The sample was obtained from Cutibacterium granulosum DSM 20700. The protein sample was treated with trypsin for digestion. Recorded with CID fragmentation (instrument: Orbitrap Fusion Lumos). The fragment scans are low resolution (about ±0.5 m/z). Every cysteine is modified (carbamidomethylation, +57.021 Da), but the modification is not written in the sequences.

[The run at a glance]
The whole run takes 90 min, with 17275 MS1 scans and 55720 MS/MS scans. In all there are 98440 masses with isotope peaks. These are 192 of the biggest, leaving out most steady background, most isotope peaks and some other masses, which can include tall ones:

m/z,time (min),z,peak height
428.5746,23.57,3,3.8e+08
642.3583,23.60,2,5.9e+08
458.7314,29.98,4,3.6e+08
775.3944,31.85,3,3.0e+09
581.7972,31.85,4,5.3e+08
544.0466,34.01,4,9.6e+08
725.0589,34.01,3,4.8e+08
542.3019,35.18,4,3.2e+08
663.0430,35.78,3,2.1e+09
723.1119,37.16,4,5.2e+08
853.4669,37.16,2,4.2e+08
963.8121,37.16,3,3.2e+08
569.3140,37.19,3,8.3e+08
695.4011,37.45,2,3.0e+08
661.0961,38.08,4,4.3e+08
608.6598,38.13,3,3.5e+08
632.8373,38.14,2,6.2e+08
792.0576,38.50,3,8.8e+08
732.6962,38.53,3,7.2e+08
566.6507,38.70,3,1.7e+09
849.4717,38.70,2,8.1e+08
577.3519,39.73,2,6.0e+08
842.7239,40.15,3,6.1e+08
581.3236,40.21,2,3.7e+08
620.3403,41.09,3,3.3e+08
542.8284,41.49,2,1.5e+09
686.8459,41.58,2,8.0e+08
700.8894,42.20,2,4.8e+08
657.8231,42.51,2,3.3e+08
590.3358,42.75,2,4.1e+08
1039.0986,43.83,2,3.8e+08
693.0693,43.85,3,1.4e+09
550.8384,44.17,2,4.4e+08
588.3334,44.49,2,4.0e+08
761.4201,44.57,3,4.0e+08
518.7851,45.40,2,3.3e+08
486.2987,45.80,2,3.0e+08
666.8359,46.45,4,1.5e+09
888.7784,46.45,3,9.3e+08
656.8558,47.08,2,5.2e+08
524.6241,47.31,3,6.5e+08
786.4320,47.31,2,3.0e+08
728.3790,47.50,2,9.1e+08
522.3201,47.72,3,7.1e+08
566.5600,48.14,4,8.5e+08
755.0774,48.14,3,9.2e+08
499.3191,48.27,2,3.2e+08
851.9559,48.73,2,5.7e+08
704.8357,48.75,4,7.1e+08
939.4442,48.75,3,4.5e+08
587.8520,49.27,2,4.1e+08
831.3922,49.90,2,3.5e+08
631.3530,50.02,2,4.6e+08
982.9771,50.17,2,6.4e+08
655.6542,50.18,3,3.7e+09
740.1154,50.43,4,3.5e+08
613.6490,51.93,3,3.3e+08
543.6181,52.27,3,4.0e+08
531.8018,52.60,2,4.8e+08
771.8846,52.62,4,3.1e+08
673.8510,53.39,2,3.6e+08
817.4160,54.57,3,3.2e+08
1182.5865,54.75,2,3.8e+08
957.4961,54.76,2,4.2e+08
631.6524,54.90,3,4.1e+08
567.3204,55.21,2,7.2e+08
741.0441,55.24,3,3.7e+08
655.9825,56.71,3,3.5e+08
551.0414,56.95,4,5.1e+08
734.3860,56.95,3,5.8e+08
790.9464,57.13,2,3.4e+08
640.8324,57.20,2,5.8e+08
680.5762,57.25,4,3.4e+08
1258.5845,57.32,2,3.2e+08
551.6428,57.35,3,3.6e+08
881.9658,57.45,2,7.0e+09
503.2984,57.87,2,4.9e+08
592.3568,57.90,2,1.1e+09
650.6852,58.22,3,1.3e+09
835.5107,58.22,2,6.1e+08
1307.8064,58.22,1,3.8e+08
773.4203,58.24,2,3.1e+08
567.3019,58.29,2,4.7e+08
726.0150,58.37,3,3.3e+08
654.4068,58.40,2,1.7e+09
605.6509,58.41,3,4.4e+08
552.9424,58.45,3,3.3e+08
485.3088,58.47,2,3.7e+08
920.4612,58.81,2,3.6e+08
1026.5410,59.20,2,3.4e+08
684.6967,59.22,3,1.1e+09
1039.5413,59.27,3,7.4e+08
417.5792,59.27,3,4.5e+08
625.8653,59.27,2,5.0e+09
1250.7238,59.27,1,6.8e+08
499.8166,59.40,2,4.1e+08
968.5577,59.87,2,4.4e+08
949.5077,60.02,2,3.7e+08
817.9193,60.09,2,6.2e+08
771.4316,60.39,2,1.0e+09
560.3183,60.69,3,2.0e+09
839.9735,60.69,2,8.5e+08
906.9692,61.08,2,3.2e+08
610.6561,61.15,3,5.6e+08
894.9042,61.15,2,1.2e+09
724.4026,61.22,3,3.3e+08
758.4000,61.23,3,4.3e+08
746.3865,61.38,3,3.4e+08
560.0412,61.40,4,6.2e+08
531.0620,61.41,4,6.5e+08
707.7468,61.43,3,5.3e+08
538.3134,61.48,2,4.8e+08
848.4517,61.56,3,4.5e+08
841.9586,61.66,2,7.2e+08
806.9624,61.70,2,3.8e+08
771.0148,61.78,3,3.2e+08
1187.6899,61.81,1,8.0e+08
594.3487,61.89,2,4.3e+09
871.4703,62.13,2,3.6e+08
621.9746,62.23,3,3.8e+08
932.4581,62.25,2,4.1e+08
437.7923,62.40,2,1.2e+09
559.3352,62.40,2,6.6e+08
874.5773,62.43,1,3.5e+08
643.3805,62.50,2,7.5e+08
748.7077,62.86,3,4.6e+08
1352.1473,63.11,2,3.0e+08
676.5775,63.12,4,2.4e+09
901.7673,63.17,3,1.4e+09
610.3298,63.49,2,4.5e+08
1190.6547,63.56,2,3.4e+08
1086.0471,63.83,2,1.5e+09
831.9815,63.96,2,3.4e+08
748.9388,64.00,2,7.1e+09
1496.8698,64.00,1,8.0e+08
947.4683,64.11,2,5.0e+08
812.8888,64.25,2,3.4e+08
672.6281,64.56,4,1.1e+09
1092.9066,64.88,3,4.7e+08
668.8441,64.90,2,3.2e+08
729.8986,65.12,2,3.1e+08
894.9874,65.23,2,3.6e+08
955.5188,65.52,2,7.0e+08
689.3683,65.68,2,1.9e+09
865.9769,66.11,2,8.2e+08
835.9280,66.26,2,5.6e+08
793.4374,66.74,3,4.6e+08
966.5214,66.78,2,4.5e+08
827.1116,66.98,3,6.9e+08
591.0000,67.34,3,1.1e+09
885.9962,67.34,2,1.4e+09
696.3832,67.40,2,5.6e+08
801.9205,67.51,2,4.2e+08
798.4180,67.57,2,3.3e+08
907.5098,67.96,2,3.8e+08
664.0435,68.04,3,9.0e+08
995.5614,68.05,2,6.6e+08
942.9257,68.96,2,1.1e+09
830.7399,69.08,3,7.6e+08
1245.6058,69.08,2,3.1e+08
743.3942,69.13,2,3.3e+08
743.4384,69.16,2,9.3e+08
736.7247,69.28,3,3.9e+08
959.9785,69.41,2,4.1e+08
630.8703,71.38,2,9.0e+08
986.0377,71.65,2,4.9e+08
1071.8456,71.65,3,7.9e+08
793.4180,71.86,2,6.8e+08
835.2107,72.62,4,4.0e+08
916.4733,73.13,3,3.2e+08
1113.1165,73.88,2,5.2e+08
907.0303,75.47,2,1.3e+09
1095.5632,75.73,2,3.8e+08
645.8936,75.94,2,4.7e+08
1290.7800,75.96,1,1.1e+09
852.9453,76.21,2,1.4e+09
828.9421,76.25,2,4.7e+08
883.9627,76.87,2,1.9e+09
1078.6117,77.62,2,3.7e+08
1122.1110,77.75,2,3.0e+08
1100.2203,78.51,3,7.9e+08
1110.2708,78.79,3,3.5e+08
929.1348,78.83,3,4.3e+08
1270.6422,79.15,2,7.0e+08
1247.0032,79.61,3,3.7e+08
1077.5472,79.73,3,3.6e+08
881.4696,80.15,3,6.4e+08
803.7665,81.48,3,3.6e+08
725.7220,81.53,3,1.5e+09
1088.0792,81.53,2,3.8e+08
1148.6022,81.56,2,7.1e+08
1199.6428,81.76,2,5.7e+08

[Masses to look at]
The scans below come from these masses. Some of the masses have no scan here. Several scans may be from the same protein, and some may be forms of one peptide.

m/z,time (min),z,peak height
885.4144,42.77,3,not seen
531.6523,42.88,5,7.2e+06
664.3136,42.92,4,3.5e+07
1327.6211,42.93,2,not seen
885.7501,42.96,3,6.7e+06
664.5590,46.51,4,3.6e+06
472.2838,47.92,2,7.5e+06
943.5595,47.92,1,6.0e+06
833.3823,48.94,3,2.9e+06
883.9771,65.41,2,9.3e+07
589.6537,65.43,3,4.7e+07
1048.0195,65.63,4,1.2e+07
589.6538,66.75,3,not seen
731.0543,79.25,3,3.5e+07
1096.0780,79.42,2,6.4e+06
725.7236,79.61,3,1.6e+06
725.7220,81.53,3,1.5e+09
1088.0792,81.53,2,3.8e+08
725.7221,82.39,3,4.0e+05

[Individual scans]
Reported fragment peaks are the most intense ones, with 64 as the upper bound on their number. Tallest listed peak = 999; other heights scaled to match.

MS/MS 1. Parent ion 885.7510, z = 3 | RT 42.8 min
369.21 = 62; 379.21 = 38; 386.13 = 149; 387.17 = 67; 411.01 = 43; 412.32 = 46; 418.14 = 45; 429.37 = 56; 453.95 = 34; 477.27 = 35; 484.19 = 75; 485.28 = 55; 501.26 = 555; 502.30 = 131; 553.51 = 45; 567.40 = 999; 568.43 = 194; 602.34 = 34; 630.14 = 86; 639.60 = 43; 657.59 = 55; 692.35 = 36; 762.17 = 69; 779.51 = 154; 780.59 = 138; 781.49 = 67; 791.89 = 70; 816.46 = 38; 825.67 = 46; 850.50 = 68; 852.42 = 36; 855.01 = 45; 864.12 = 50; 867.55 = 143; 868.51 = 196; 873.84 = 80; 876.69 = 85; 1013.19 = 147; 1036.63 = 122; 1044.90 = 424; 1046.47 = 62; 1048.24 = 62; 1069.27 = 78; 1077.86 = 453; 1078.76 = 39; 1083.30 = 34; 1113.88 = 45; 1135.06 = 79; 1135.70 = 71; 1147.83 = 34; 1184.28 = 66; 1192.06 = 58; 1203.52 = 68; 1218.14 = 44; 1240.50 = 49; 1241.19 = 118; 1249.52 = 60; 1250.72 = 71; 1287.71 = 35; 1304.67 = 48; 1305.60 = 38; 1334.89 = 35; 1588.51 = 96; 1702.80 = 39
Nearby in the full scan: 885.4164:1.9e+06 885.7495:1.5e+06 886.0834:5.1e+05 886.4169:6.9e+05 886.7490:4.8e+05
Identified fragments:
567.40 y(5)
779.51 y(7) +PD
1036.63 y(9) +TR
1013.19 y(17)^2
1077.86 y(18)^2 +E
1135.06 y(19)^2 +D
1249.52 y(21)^2 +ND
386.13 b(3) +RND
501.26 b(4) +D
630.14 b(5) +E
816.46 b(6) +W
1304.67 b(11)
1044.90 b(17)^2
369.21 b(3)-NH3
484.19 b(4)-NH3
602.34 a(5)
502.30 b(4) 13C
568.43 y(5) 13C
1305.60 b(11) 13C
Shortlist:
  RNDDEWACVSAWQTRPDGVHVR picked at isotope +1 | 0.98
From: Succinate dehydrogenase (sdhA, A0A9X5LTU8)

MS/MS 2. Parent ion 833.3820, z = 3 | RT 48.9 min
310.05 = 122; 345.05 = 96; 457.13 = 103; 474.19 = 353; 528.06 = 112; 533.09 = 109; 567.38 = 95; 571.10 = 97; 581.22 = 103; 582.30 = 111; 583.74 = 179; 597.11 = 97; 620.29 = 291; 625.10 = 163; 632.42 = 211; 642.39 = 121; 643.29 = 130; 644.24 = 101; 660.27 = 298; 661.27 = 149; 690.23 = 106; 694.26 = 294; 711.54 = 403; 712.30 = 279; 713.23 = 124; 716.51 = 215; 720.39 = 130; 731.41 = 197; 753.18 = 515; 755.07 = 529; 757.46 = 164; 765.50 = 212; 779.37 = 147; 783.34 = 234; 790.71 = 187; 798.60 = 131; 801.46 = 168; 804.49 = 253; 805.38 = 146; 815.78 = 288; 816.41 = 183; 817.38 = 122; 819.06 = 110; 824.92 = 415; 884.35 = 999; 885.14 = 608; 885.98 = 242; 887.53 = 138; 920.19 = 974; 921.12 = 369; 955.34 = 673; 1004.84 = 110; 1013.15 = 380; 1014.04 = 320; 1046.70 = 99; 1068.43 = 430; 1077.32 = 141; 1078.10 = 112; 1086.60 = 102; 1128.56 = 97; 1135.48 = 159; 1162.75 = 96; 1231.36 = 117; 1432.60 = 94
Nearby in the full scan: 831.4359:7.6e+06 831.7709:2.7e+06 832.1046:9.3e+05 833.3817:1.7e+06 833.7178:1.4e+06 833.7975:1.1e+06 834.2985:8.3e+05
Identified fragments:
567.38 y(5)
779.37 y(7) +PD
711.54 y(12)^2
755.07 y(13)^2 +S
804.49 y(14)^2 +V
884.35 y(15)^2 +C
920.19 y(16)^2 +A
1013.15 y(17)^2 +W
1135.48 y(19)^2 +DE
345.05 b(3) +NDD
474.19 b(4) +E
660.27 b(5) +W
731.41 b(6) +A
1162.75 b(20)^2
457.13 b(4)-NH3
643.29 b(5)-NH3
661.27 b(5) 13C
Shortlist:
  NDDEWACVSAWQTRPDGVHVR | 0.99
From: Succinate dehydrogenase (sdhA, A0A9X5LTU8)

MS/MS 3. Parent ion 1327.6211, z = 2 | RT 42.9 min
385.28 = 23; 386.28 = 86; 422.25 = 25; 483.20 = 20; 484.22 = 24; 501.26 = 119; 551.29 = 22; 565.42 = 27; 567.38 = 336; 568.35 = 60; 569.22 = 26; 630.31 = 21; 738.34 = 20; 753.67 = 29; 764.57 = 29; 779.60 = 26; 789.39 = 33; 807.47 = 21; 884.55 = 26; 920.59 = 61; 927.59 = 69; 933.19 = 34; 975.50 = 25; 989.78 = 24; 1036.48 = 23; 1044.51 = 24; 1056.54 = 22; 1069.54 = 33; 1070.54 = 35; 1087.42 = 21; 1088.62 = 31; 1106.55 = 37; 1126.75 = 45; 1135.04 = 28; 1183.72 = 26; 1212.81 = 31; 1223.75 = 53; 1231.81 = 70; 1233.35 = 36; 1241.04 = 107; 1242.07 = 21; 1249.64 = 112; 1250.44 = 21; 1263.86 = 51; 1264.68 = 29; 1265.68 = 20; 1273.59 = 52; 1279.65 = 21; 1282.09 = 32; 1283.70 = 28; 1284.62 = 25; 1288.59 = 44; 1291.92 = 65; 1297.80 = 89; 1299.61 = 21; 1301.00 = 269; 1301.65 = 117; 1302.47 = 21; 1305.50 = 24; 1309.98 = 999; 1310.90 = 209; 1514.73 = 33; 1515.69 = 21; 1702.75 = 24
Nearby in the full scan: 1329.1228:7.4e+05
Relative to scan 2, the neutral mass is about 156.10 Da heavier. The peaks in common include that scan's y(5), y(7), y(15)^2 and y(19)^2. Shifted by that mass: scan 2's b(3) to 501.26 (b(4) here), b(4) to 630.31 (b(5) here).
Identified fragments:
567.38 y(5)
779.60 y(7) +PD
1036.48 y(9) +TR
884.55 y(15)^2
1135.04 y(19)^2
1249.64 y(21)^2 +ND
386.28 b(3) +RND
501.26 b(4) +D
630.31 b(5) +E
1233.35 b(10)
483.20 b(4)-H2O
484.22 b(4)-NH3
1702.75 b(14)-NH3
568.35 y(5) 13C
Shortlist:
  RNDDEWACVSAWQTRPDGVHVR | 0.90
From: Succinate dehydrogenase (sdhA, A0A9X5LTU8)

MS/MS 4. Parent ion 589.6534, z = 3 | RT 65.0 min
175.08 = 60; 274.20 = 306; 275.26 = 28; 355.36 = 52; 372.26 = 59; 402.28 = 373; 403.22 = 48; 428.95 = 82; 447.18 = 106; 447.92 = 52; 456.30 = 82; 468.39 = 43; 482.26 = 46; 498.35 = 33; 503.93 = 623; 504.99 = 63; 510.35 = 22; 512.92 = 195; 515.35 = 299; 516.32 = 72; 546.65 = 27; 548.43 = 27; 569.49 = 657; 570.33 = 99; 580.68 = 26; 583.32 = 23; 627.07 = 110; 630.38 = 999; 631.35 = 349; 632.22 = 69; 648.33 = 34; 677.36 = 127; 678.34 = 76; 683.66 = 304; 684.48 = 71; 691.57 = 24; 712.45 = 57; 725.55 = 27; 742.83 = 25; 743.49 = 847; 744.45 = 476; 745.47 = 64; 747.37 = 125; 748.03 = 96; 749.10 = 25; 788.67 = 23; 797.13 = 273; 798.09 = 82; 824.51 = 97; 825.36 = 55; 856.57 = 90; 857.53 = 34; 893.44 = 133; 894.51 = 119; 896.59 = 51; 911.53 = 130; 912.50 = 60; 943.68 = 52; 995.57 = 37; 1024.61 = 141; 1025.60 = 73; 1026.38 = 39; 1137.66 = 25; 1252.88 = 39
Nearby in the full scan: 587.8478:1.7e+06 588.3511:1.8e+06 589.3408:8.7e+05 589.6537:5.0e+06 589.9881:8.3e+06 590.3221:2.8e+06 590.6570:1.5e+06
Identified fragments:
175.08 y(1) +R
274.20 y(2) +V
402.28 y(3) +Q
515.35 y(4) +L
630.38 y(5) +D
743.49 y(6) +I
372.26 y(6)^2
856.57 y(7) +L
428.95 y(7)^2
943.68 y(8) +S
548.43 b(5)
677.36 b(6) +E
824.51 b(7) +F
911.53 b(8) +S
456.30 b(8)^2
1024.61 b(9) +L
512.92 b(9)^2
1137.66 b(10) +I
569.49 b(10)^2
627.07 b(11)^2 +D
683.66 b(12)^2 +L
747.37 b(13)^2 +Q
797.13 b(14)^2 +V
498.35 y(4)-NH3
725.55 y(6)-H2O
893.44 b(8)-H2O
447.18 b(8)-H2O^2
503.93 b(9)-H2O^2
403.22 y(3) 13C
516.32 y(4) 13C
631.35 y(5) 13C
744.45 y(6) 13C
825.36 b(7) 13C
857.53 y(7) 13C
912.50 b(8) 13C
1025.60 b(9) 13C
Shortlist:
  HAEPLEFSLIDLQVR | 0.99
From: Succinate dehydrogenase (sdhA, A0A9X5LTU8)

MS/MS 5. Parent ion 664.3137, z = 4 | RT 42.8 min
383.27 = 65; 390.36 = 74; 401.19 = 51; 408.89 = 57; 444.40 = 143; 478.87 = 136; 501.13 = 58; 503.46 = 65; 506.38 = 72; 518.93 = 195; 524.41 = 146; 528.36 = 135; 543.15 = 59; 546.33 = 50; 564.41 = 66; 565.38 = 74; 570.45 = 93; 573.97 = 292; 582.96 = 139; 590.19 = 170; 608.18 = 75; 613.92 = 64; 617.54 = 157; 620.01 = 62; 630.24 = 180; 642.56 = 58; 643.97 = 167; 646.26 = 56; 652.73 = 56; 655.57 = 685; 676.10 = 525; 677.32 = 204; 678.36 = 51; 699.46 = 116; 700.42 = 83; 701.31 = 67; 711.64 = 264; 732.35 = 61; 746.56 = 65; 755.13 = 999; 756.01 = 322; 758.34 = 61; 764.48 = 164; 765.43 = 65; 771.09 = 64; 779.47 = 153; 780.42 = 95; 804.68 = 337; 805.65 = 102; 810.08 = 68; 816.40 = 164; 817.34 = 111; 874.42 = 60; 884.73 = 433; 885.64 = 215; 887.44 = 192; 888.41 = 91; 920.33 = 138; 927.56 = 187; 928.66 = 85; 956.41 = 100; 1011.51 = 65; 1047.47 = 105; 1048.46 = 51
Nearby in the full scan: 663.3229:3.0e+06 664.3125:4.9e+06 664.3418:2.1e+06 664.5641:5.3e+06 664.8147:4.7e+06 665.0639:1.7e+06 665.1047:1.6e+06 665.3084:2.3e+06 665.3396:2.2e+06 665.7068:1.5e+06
The same neutral mass as scan 3, at another charge and at about the same time. The peaks in common include that scan's b(4), b(5), y(7) and y(15)^2.
Identified fragments:
779.47 y(7)
390.36 y(7)^2
518.93 y(9)^2 +TR
582.96 y(10)^2 +Q
676.10 y(11)^2 +W
711.64 y(12)^2 +A
755.13 y(13)^2 +S
804.68 y(14)^2 +V
884.73 y(15)^2 +C
590.19 y(15)^3
920.33 y(16)^2 +A
501.13 b(4)
630.24 b(5) +E
816.40 b(6) +W
408.89 b(6)^2
887.44 b(7) +A
444.40 b(7)^2
1047.47 b(8) +C
524.41 b(8)^2
573.97 b(9)^2 +V
617.54 b(10)^2 +S
810.08 b(13)^2 +AWQ
643.97 b(11)-H2O^2
780.42 y(7) 13C
817.34 b(6) 13C
888.41 b(7) 13C
1048.46 b(8) 13C
Shortlist:
  RNDDEWACVSAWQTRPDGVHVR | 0.99
From: Succinate dehydrogenase (sdhA, A0A9X5LTU8)

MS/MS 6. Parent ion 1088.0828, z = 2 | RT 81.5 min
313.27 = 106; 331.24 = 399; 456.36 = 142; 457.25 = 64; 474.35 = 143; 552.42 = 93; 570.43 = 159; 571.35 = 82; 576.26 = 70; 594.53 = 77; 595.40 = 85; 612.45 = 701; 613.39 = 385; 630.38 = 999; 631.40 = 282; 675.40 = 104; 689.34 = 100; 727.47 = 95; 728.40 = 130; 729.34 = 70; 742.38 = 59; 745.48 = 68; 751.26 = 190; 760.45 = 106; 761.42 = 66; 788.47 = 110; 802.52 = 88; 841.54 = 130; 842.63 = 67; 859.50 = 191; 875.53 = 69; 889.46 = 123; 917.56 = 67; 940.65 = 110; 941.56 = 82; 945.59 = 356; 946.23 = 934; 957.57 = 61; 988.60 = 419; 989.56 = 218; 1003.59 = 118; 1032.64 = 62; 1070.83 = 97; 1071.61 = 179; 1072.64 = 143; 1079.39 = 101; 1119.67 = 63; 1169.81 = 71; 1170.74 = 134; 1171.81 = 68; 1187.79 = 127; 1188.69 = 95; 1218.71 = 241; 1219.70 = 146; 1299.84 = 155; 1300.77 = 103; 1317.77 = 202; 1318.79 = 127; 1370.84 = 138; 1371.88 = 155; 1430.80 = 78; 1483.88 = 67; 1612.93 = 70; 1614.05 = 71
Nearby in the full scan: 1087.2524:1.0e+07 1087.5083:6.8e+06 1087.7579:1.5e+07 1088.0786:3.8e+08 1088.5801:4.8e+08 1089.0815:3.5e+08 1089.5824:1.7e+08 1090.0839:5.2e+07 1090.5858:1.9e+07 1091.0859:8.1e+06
Identified fragments:
331.24 y(2) +RR
630.38 y(5) +ALD
745.48 y(6) +D
957.57 y(8) +VL
1187.79 y(10) +VM
594.53 y(10)^2
751.26 y(13)^2 +LAE
945.59 y(16)^2 +FIE
675.40 b(6)
788.47 b(7) +L
859.50 b(8) +A
988.60 b(9) +E
1218.71 b(11) +VM
1317.77 b(12) +V
1430.80 b(13) +L
313.27 y(2)-H2O
612.45 y(5)-H2O
727.47 y(6)-H2O
728.40 y(6)-NH3
940.65 y(8)-NH3
1071.61 y(9)-NH3
1169.81 y(10)-H2O
1170.74 y(10)-NH3
1370.84 y(12)-NH3
1483.88 y(13)-NH3
1612.93 y(14)-NH3
760.45 a(7)
841.54 b(8)-H2O or y(7)-NH3
1079.39 prec-H2O^2
631.40 y(5) 13C
729.34 y(6)-NH3 13C
941.56 y(8)-NH3 13C
989.56 b(9) 13C
1072.64 y(9)-NH3 13C
1171.81 y(10)-NH3 13C
1188.69 y(10) 13C
1219.70 b(11) 13C
1318.79 b(12) 13C
1614.05 y(14)-NH3 13C
Shortlist:
  VADFIELAEVMVLDALDRR | 0.99
From: Succinate dehydrogenase (sdhA, A0A9X5LTU8)

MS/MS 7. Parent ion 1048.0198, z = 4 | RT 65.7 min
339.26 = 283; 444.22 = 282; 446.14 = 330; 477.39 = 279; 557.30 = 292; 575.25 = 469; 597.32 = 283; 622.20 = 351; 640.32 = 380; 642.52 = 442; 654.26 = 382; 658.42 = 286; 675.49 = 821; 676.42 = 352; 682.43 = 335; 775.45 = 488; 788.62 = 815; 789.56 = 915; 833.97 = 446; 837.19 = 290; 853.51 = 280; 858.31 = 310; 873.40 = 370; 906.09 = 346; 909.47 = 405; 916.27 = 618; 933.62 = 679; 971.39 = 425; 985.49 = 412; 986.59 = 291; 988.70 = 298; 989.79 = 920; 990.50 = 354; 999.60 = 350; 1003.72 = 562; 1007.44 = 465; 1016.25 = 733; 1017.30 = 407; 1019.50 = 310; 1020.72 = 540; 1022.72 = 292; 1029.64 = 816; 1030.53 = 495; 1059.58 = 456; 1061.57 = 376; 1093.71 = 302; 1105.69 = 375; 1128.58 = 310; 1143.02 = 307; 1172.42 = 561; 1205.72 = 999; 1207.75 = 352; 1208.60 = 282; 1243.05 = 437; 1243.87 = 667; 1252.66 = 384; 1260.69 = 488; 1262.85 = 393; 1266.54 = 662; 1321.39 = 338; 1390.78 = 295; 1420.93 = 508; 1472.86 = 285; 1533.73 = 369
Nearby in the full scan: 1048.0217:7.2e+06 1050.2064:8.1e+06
Identified fragments: none made
Shortlist: no confident match

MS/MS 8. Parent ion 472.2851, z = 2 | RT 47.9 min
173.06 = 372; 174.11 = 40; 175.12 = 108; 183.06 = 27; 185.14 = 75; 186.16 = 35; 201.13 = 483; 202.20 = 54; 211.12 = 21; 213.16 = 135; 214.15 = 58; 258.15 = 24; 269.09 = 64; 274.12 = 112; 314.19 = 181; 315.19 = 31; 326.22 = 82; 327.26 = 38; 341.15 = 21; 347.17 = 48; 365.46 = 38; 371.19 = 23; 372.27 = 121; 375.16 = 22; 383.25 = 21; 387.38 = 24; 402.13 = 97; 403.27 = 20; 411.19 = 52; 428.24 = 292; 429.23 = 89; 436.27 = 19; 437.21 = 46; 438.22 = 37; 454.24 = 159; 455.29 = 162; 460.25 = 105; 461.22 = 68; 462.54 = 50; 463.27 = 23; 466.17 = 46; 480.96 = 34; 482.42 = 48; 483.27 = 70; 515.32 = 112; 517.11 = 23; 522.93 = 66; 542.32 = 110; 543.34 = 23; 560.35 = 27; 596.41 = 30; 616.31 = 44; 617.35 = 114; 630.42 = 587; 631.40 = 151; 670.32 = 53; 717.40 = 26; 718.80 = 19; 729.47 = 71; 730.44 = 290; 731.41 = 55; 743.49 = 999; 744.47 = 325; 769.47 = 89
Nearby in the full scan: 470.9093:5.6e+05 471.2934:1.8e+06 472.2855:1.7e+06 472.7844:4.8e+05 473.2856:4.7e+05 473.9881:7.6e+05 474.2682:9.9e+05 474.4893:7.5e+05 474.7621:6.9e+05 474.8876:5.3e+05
Against scan 4, the neutral mass is about 823.38 Da lighter. Recurring here: scan 4's y(1), y(2), y(3), y(4), y(5), y(6) and y(6)^2. Shifted by that mass: scan 4's b(9) to 201.13 (b(2) here), b(10) to 314.19 (b(3) here).
Identified fragments:
175.12 y(1) +R
274.12 y(2) +V
402.13 y(3) +Q
515.32 y(4) +L
630.42 y(5) +D
743.49 y(6) +I
372.27 y(6)^2
201.13 b(2) +SL
314.19 b(3) +I
542.32 b(5) +DL
670.32 b(6) +Q
769.47 b(7) +V
183.06 b(2)-H2O
411.19 b(4)-H2O
173.06 a(2)
403.27 y(3) 13C
543.34 b(5) 13C
631.40 y(5) 13C
744.47 y(6) 13C
Shortlist:
  SLIDLQVR | 0.99
From: Succinate dehydrogenase (sdhA, A0A9X5LTU8)

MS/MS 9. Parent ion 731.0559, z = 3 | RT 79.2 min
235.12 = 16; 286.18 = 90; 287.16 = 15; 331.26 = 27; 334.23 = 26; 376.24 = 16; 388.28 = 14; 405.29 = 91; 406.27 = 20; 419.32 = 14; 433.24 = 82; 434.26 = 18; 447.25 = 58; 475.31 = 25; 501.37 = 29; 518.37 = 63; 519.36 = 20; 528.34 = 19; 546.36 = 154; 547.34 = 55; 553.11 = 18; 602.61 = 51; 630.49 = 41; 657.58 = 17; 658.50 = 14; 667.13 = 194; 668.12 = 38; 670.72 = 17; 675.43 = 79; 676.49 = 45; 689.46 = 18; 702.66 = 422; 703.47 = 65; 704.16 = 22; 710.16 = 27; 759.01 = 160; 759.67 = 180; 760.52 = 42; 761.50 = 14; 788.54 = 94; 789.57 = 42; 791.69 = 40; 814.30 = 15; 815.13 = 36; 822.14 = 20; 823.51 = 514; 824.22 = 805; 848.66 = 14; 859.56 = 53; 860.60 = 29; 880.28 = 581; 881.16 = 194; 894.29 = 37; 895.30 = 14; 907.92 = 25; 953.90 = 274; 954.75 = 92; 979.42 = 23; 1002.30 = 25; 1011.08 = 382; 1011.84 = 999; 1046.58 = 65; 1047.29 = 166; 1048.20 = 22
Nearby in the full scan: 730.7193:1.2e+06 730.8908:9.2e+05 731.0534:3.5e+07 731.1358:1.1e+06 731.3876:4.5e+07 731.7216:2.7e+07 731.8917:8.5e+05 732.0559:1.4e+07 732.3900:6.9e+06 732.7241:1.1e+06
Compared with scan 6, the neutral mass is about 15.99 Da heavier. Shared peaks include that scan's b(6), b(7), b(8), y(2) and y(5). Shifted by that mass, divided by the ion's charge: scan 6's y(10)^2 to 602.61, y(13)^2 to 759.01, y(16)^2 to 953.90.
Identified fragments:
331.26 y(2) +RR
630.49 y(5) +ALD
602.61 y(10)^2
667.13 y(11)^2 +E
702.66 y(12)^2 +A
759.01 y(13)^2 +L
823.51 y(14)^2 +E
880.28 y(15)^2 +I
953.90 y(16)^2 +F
1011.08 y(17)^2 +D
1046.58 y(18)^2 +A
286.18 b(3) +VAD
433.24 b(4) +F
546.36 b(5) +I
675.43 b(6) +E
788.54 b(7) +L
859.56 b(8) +A
405.29 a(4)
518.37 a(5)
434.26 b(4) 13C
547.34 b(5) 13C
676.49 b(6) 13C
789.57 b(7) 13C
860.60 b(8) 13C
Shortlist:
  VADFIELAEVM[+15.9949]VLDALDRR | 0.99
From: Succinate dehydrogenase (sdhA, A0A9X5LTU8)

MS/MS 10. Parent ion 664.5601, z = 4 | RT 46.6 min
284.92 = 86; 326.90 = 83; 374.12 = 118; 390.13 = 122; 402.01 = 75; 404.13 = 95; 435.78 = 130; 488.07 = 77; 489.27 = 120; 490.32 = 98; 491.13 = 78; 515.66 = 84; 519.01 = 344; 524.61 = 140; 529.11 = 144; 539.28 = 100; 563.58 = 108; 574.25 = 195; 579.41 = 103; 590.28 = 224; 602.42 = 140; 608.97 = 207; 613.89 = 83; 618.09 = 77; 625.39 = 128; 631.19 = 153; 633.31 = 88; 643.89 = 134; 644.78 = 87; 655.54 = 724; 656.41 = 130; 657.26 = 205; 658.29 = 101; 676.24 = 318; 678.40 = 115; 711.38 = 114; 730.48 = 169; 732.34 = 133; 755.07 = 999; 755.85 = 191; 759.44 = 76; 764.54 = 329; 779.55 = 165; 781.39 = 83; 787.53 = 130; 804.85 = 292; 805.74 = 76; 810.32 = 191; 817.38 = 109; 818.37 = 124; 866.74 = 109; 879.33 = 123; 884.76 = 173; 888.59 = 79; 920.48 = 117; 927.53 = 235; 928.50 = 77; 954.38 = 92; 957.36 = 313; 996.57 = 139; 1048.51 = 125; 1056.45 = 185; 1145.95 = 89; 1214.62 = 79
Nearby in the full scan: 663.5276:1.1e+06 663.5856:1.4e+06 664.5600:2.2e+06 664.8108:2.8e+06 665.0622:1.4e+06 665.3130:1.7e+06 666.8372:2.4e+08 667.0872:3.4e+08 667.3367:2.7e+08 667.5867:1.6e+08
Against scan 5, this peptide measures about 0.99 Da heavier. Shared peaks include scan 5's y(7), y(9)^2, y(11)^2, y(12)^2, y(13)^2, y(14)^2, y(15)^2 and y(15)^3.
Identified fragments:
779.55 y(7)
519.01 y(9)^2 +TR
676.24 y(11)^2 +WQ
711.38 y(12)^2 +A
755.07 y(13)^2 +S
804.85 y(14)^2 +V
884.76 y(15)^2 +C
590.28 y(15)^3
613.89 y(16)^3 +A
631.19 b(5)
817.38 b(6) +W
888.59 b(7) +A
1048.51 b(8) +C
524.61 b(8)^2
574.25 b(9)^2 +V
618.09 b(10)^2 +S
810.32 b(13)^2 +AWQ
Shortlist:
  RN[+0.9840]DDEWACVSAWQTRPDGVHVR | 0.80
  other | 0.20
From: Succinate dehydrogenase (sdhA, A0A9X5LTU8), if the peptide is right

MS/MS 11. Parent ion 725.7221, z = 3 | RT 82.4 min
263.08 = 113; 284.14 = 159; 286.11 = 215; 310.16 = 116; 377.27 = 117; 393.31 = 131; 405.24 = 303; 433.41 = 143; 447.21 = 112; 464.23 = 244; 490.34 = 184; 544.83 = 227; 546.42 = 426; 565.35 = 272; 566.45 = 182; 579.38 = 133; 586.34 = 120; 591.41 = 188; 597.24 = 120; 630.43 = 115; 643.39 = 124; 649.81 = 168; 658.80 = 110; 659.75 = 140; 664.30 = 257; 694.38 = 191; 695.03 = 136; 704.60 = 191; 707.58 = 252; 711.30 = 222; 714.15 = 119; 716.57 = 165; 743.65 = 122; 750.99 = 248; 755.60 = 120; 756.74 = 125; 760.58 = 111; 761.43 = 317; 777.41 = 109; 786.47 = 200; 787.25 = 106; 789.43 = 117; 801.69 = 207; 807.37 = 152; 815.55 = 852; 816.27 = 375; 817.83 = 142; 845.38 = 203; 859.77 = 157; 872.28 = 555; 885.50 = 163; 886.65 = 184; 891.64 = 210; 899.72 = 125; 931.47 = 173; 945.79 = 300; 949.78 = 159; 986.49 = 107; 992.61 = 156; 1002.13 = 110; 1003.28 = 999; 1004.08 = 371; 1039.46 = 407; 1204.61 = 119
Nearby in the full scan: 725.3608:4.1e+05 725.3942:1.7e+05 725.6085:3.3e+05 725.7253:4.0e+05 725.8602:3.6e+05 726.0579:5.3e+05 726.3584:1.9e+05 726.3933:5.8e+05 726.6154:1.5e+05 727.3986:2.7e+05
The same neutral mass as scan 6, in a different charge state. The peaks in common include scan 6's y(5), y(13)^2 and y(16)^2.
Identified fragments:
630.43 y(5)
658.80 y(11)^2
694.38 y(12)^2 +A
750.99 y(13)^2 +L
815.55 y(14)^2 +E
872.28 y(15)^2 +I
945.79 y(16)^2 +F
1003.28 y(17)^2 +D
286.11 b(3) +VAD
433.41 b(4) +F
546.42 b(5) +I
405.24 a(4)
Shortlist:
  VADFIELAEVMVLDALDRR | 0.99
From: Succinate dehydrogenase (sdhA, A0A9X5LTU8)

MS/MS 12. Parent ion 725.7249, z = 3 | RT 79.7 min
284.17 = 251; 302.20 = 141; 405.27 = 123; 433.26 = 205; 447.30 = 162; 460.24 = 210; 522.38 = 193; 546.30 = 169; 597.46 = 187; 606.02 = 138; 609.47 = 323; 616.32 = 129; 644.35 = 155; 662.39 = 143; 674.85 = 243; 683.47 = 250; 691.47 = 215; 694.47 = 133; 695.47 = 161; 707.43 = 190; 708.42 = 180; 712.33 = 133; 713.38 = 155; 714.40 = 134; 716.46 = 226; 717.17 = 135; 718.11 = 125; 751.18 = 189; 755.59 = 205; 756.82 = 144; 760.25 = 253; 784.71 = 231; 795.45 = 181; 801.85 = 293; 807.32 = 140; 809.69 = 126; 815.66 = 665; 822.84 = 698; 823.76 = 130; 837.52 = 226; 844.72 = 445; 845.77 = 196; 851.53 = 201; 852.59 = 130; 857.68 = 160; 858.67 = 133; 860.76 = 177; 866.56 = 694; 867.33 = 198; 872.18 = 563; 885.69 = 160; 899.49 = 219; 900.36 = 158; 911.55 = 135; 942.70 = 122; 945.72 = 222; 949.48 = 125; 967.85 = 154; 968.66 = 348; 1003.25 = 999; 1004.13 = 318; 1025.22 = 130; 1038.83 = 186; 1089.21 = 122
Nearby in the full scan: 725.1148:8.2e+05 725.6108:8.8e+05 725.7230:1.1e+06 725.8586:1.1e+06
Same precursor as scan 11, but 3 min earlier. The peaks in common include that scan's b(4), b(5), y(12)^2, y(13)^2, y(14)^2, y(15)^2, y(16)^2 and y(17)^2.
Identified fragments:
694.47 y(12)^2
751.18 y(13)^2 +L
815.66 y(14)^2 +E
872.18 y(15)^2 +I
945.72 y(16)^2 +F
1003.25 y(17)^2 +D
1038.83 y(18)^2 +A
433.26 b(4)
546.30 b(5) +I
609.47 b(11)^2
Shortlist:
  VADFIELAEVMVLDALDRR | 0.90
From: Succinate dehydrogenase (sdhA, A0A9X5LTU8)

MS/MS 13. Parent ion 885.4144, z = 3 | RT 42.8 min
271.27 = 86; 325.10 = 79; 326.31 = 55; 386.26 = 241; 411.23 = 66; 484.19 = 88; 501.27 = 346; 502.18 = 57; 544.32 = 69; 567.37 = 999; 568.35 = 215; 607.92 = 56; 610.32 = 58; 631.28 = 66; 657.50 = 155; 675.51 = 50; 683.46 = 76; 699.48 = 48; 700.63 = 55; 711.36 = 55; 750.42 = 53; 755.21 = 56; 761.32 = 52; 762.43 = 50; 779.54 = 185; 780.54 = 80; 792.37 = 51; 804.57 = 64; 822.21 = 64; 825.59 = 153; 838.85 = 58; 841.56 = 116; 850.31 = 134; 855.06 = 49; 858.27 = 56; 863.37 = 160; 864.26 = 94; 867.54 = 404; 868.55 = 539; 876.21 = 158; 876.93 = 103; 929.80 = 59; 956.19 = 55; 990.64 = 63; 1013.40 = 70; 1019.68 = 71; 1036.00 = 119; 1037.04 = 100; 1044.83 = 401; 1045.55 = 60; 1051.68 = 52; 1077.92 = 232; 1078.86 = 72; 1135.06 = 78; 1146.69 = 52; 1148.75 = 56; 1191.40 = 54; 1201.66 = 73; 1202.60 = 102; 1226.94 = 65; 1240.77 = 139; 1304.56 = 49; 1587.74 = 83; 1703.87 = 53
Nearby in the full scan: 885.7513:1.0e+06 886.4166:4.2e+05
Same neutral mass as scan 5, in a different charge state and at about the same time. Shared peaks include that scan's b(4), y(7), y(12)^2, y(13)^2 and y(14)^2.
Identified fragments:
411.23 y(3) +HVR
567.37 y(5) +GV
779.54 y(7) +PD
711.36 y(12)^2
755.21 y(13)^2 +S
804.57 y(14)^2 +V
1077.92 y(18)^2
1135.06 y(19)^2 +D
271.27 b(2) +RN
386.26 b(3) +D
501.27 b(4) +D
1304.56 b(11)
1044.83 b(17)^2
1191.40 b(20)^2 +GVH
1019.68 y(9)-NH3
484.19 b(4)-NH3
1240.77 b(21)^2 or y(21)-H2O^2
502.18 b(4) 13C
568.35 y(5) 13C
780.54 y(7) 13C
Shortlist:
  RNDDEWACVSAWQTRPDGVHVR | 0.99
From: Succinate dehydrogenase (sdhA, A0A9X5LTU8)

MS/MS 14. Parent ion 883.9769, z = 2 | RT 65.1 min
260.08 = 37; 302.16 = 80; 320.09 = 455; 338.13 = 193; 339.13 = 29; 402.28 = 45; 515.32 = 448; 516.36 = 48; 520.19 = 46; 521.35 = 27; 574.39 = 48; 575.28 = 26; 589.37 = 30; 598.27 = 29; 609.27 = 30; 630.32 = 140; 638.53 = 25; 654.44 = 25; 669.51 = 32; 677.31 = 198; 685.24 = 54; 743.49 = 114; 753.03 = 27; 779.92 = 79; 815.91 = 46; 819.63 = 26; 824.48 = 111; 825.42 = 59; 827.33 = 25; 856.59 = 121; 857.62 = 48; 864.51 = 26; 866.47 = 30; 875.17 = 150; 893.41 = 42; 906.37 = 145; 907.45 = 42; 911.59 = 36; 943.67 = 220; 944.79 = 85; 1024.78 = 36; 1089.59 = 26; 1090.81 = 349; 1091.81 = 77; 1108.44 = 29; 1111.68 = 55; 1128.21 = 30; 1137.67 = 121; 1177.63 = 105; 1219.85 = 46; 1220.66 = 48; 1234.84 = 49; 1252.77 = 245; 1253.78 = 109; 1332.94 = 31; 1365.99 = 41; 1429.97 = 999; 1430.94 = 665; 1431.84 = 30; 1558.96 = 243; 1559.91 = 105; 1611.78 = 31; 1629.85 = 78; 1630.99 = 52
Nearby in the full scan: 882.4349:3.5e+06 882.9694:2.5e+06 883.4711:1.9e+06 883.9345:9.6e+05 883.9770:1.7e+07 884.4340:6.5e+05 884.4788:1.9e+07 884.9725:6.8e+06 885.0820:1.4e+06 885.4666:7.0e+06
The same neutral mass as scan 4, at another charge and at about the same time. Shared peaks include scan 4's b(8), b(10), y(3), y(4), y(5), y(6), y(7) and y(8).
Identified fragments:
402.28 y(3) +QVR
515.32 y(4) +L
630.32 y(5) +D
743.49 y(6) +I
856.59 y(7) +L
943.67 y(8) +S
1090.81 y(9) +F
1219.85 y(10) +E
1332.94 y(11) +L
1429.97 y(12) +P
1558.96 y(13) +E
779.92 y(13)^2
1629.85 y(14) +A
338.13 b(3) +HAE
677.31 b(6) +PLE
824.48 b(7) +F
911.59 b(8) +S
1137.67 b(10) +LI
1252.77 b(11) +D
320.09 b(3)-H2O
893.41 b(8)-H2O
1234.84 b(11)-H2O
875.17 prec-H2O^2
516.36 y(4) 13C
825.42 b(7) 13C
857.62 y(7) 13C
944.79 y(8) 13C
1091.81 y(9) 13C
1253.78 b(11) 13C
1430.94 y(12) 13C
1559.91 y(13) 13C
1630.99 y(14) 13C
Shortlist:
  HAEPLEFSLIDLQVR | 0.99
From: Succinate dehydrogenase (sdhA, A0A9X5LTU8)

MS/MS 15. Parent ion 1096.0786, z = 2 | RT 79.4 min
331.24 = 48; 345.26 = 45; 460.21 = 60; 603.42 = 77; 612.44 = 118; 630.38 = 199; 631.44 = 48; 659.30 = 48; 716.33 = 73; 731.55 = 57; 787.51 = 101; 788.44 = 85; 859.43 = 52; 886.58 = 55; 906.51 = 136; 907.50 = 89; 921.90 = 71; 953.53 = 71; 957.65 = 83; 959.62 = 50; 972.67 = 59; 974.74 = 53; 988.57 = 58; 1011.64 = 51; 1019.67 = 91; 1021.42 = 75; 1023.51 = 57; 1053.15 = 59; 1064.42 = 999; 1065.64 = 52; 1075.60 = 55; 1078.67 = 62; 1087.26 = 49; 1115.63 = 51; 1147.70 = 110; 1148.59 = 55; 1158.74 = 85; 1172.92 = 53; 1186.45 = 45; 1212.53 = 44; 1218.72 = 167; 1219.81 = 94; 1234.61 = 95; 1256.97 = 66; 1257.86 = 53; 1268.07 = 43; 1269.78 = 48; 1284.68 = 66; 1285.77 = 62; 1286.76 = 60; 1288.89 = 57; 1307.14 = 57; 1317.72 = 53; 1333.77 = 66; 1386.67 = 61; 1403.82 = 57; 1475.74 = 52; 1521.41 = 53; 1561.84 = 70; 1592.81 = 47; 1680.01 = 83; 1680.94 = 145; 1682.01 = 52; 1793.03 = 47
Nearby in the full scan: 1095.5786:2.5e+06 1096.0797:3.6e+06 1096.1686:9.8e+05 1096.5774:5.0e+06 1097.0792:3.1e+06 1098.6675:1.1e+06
The same neutral mass as scan 9, in a different charge state and at about the same time. Shared peaks include that scan's b(7), b(8), y(2), y(5) and y(16)^2.
Identified fragments:
331.24 y(2) +RR
630.38 y(5) +ALD
957.65 y(8) +VLD
1403.82 y(12)
953.53 y(16)^2
788.44 b(7)
859.43 b(8) +A
988.57 b(9) +E
1234.61 b(11) +VM[+15.9949]
1333.77 b(12) +V
1561.84 b(14) +LD
612.44 y(5)-H2O
1386.67 y(12)-NH3
1087.26 prec-H2O^2
631.44 y(5) 13C
Shortlist:
  VADFIELAEVM[+15.9949]VLDALDRR | 0.99
From: Succinate dehydrogenase (sdhA, A0A9X5LTU8)

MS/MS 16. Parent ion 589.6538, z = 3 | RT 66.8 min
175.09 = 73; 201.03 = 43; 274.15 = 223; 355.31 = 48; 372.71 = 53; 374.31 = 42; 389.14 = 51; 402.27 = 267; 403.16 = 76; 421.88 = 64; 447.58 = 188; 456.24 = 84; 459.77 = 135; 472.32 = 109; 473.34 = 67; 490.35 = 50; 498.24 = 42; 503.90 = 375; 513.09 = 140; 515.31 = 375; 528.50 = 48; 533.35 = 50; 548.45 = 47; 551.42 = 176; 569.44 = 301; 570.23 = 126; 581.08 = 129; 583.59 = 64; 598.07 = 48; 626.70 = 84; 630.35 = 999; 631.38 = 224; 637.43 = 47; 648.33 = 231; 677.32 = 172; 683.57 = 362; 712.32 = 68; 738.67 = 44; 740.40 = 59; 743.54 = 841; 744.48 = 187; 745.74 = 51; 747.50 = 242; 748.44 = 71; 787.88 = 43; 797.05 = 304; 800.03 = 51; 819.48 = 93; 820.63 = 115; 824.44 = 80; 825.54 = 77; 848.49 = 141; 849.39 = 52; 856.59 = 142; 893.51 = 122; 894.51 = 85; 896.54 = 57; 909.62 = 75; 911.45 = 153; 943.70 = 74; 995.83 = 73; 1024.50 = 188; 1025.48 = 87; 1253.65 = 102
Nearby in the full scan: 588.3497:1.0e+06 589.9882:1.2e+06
The same neutral mass as scan 14, at another charge, but 2 min later. The peaks in common include scan 14's b(7), b(8), y(3), y(4), y(5), y(6), y(7) and y(8).
Identified fragments:
175.09 y(1) +R
274.15 y(2) +V
402.27 y(3) +Q
515.31 y(4) +L
630.35 y(5) +D
743.54 y(6) +I
856.59 y(7) +L
943.70 y(8) +S
472.32 y(8)^2
677.32 b(6)
824.44 b(7) +F
911.45 b(8) +S
456.24 b(8)^2
1024.50 b(9) +L
513.09 b(9)^2
569.44 b(10)^2 +I
626.70 b(11)^2 +D
683.57 b(12)^2 +L
747.50 b(13)^2 +Q
797.05 b(14)^2 +V
498.24 y(4)-NH3
893.51 b(8)-H2O
503.90 b(9)-H2O^2
787.88 b(14)-H2O^2
403.16 y(3) 13C
631.38 y(5) 13C
744.48 y(6) 13C
894.51 b(8)-H2O 13C
1025.48 b(9) 13C
Shortlist:
  HAEPLEFSLIDLQVR | 0.99
From: Succinate dehydrogenase (sdhA, A0A9X5LTU8)

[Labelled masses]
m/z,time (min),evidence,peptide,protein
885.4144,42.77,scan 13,RNDDEWACVSAWQTRPDGVHVR,sdhA
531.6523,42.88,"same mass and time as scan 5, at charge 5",RNDDEWACVSAWQTRPDGVHVR,sdhA
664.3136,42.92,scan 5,RNDDEWACVSAWQTRPDGVHVR,sdhA
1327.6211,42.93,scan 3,RNDDEWACVSAWQTRPDGVHVR,sdhA
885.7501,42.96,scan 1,RNDDEWACVSAWQTRPDGVHVR picked at isotope +1,sdhA
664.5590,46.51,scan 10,RN[+0.9840]DDEWACVSAWQTRPDGVHVR (uncertain),"sdhA, if the peptide is right"
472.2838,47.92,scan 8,SLIDLQVR,sdhA
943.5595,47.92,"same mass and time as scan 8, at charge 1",SLIDLQVR,sdhA
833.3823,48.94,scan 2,NDDEWACVSAWQTRPDGVHVR,sdhA
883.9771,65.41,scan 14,HAEPLEFSLIDLQVR,sdhA
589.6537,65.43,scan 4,HAEPLEFSLIDLQVR,sdhA
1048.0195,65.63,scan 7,no label,-
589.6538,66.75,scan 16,HAEPLEFSLIDLQVR,sdhA
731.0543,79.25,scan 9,VADFIELAEVM[+15.9949]VLDALDRR,sdhA
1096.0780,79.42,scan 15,VADFIELAEVM[+15.9949]VLDALDRR,sdhA
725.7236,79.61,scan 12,VADFIELAEVMVLDALDRR,sdhA
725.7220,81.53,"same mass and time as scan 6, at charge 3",VADFIELAEVMVLDALDRR,sdhA
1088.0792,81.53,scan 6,VADFIELAEVMVLDALDRR,sdhA
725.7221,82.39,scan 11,VADFIELAEVMVLDALDRR,sdhA

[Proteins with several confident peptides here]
- Scans 1, 2, 3, 4, 5, 6, 8, 9, 11, 12, 13, 14, 15 and 16: 5 peptides of Succinate dehydrogenase (sdhA, A0A9X5LTU8). These scans cover residues 573-591 and 611-647 of its 650 residues. Scan 10 may belong here too.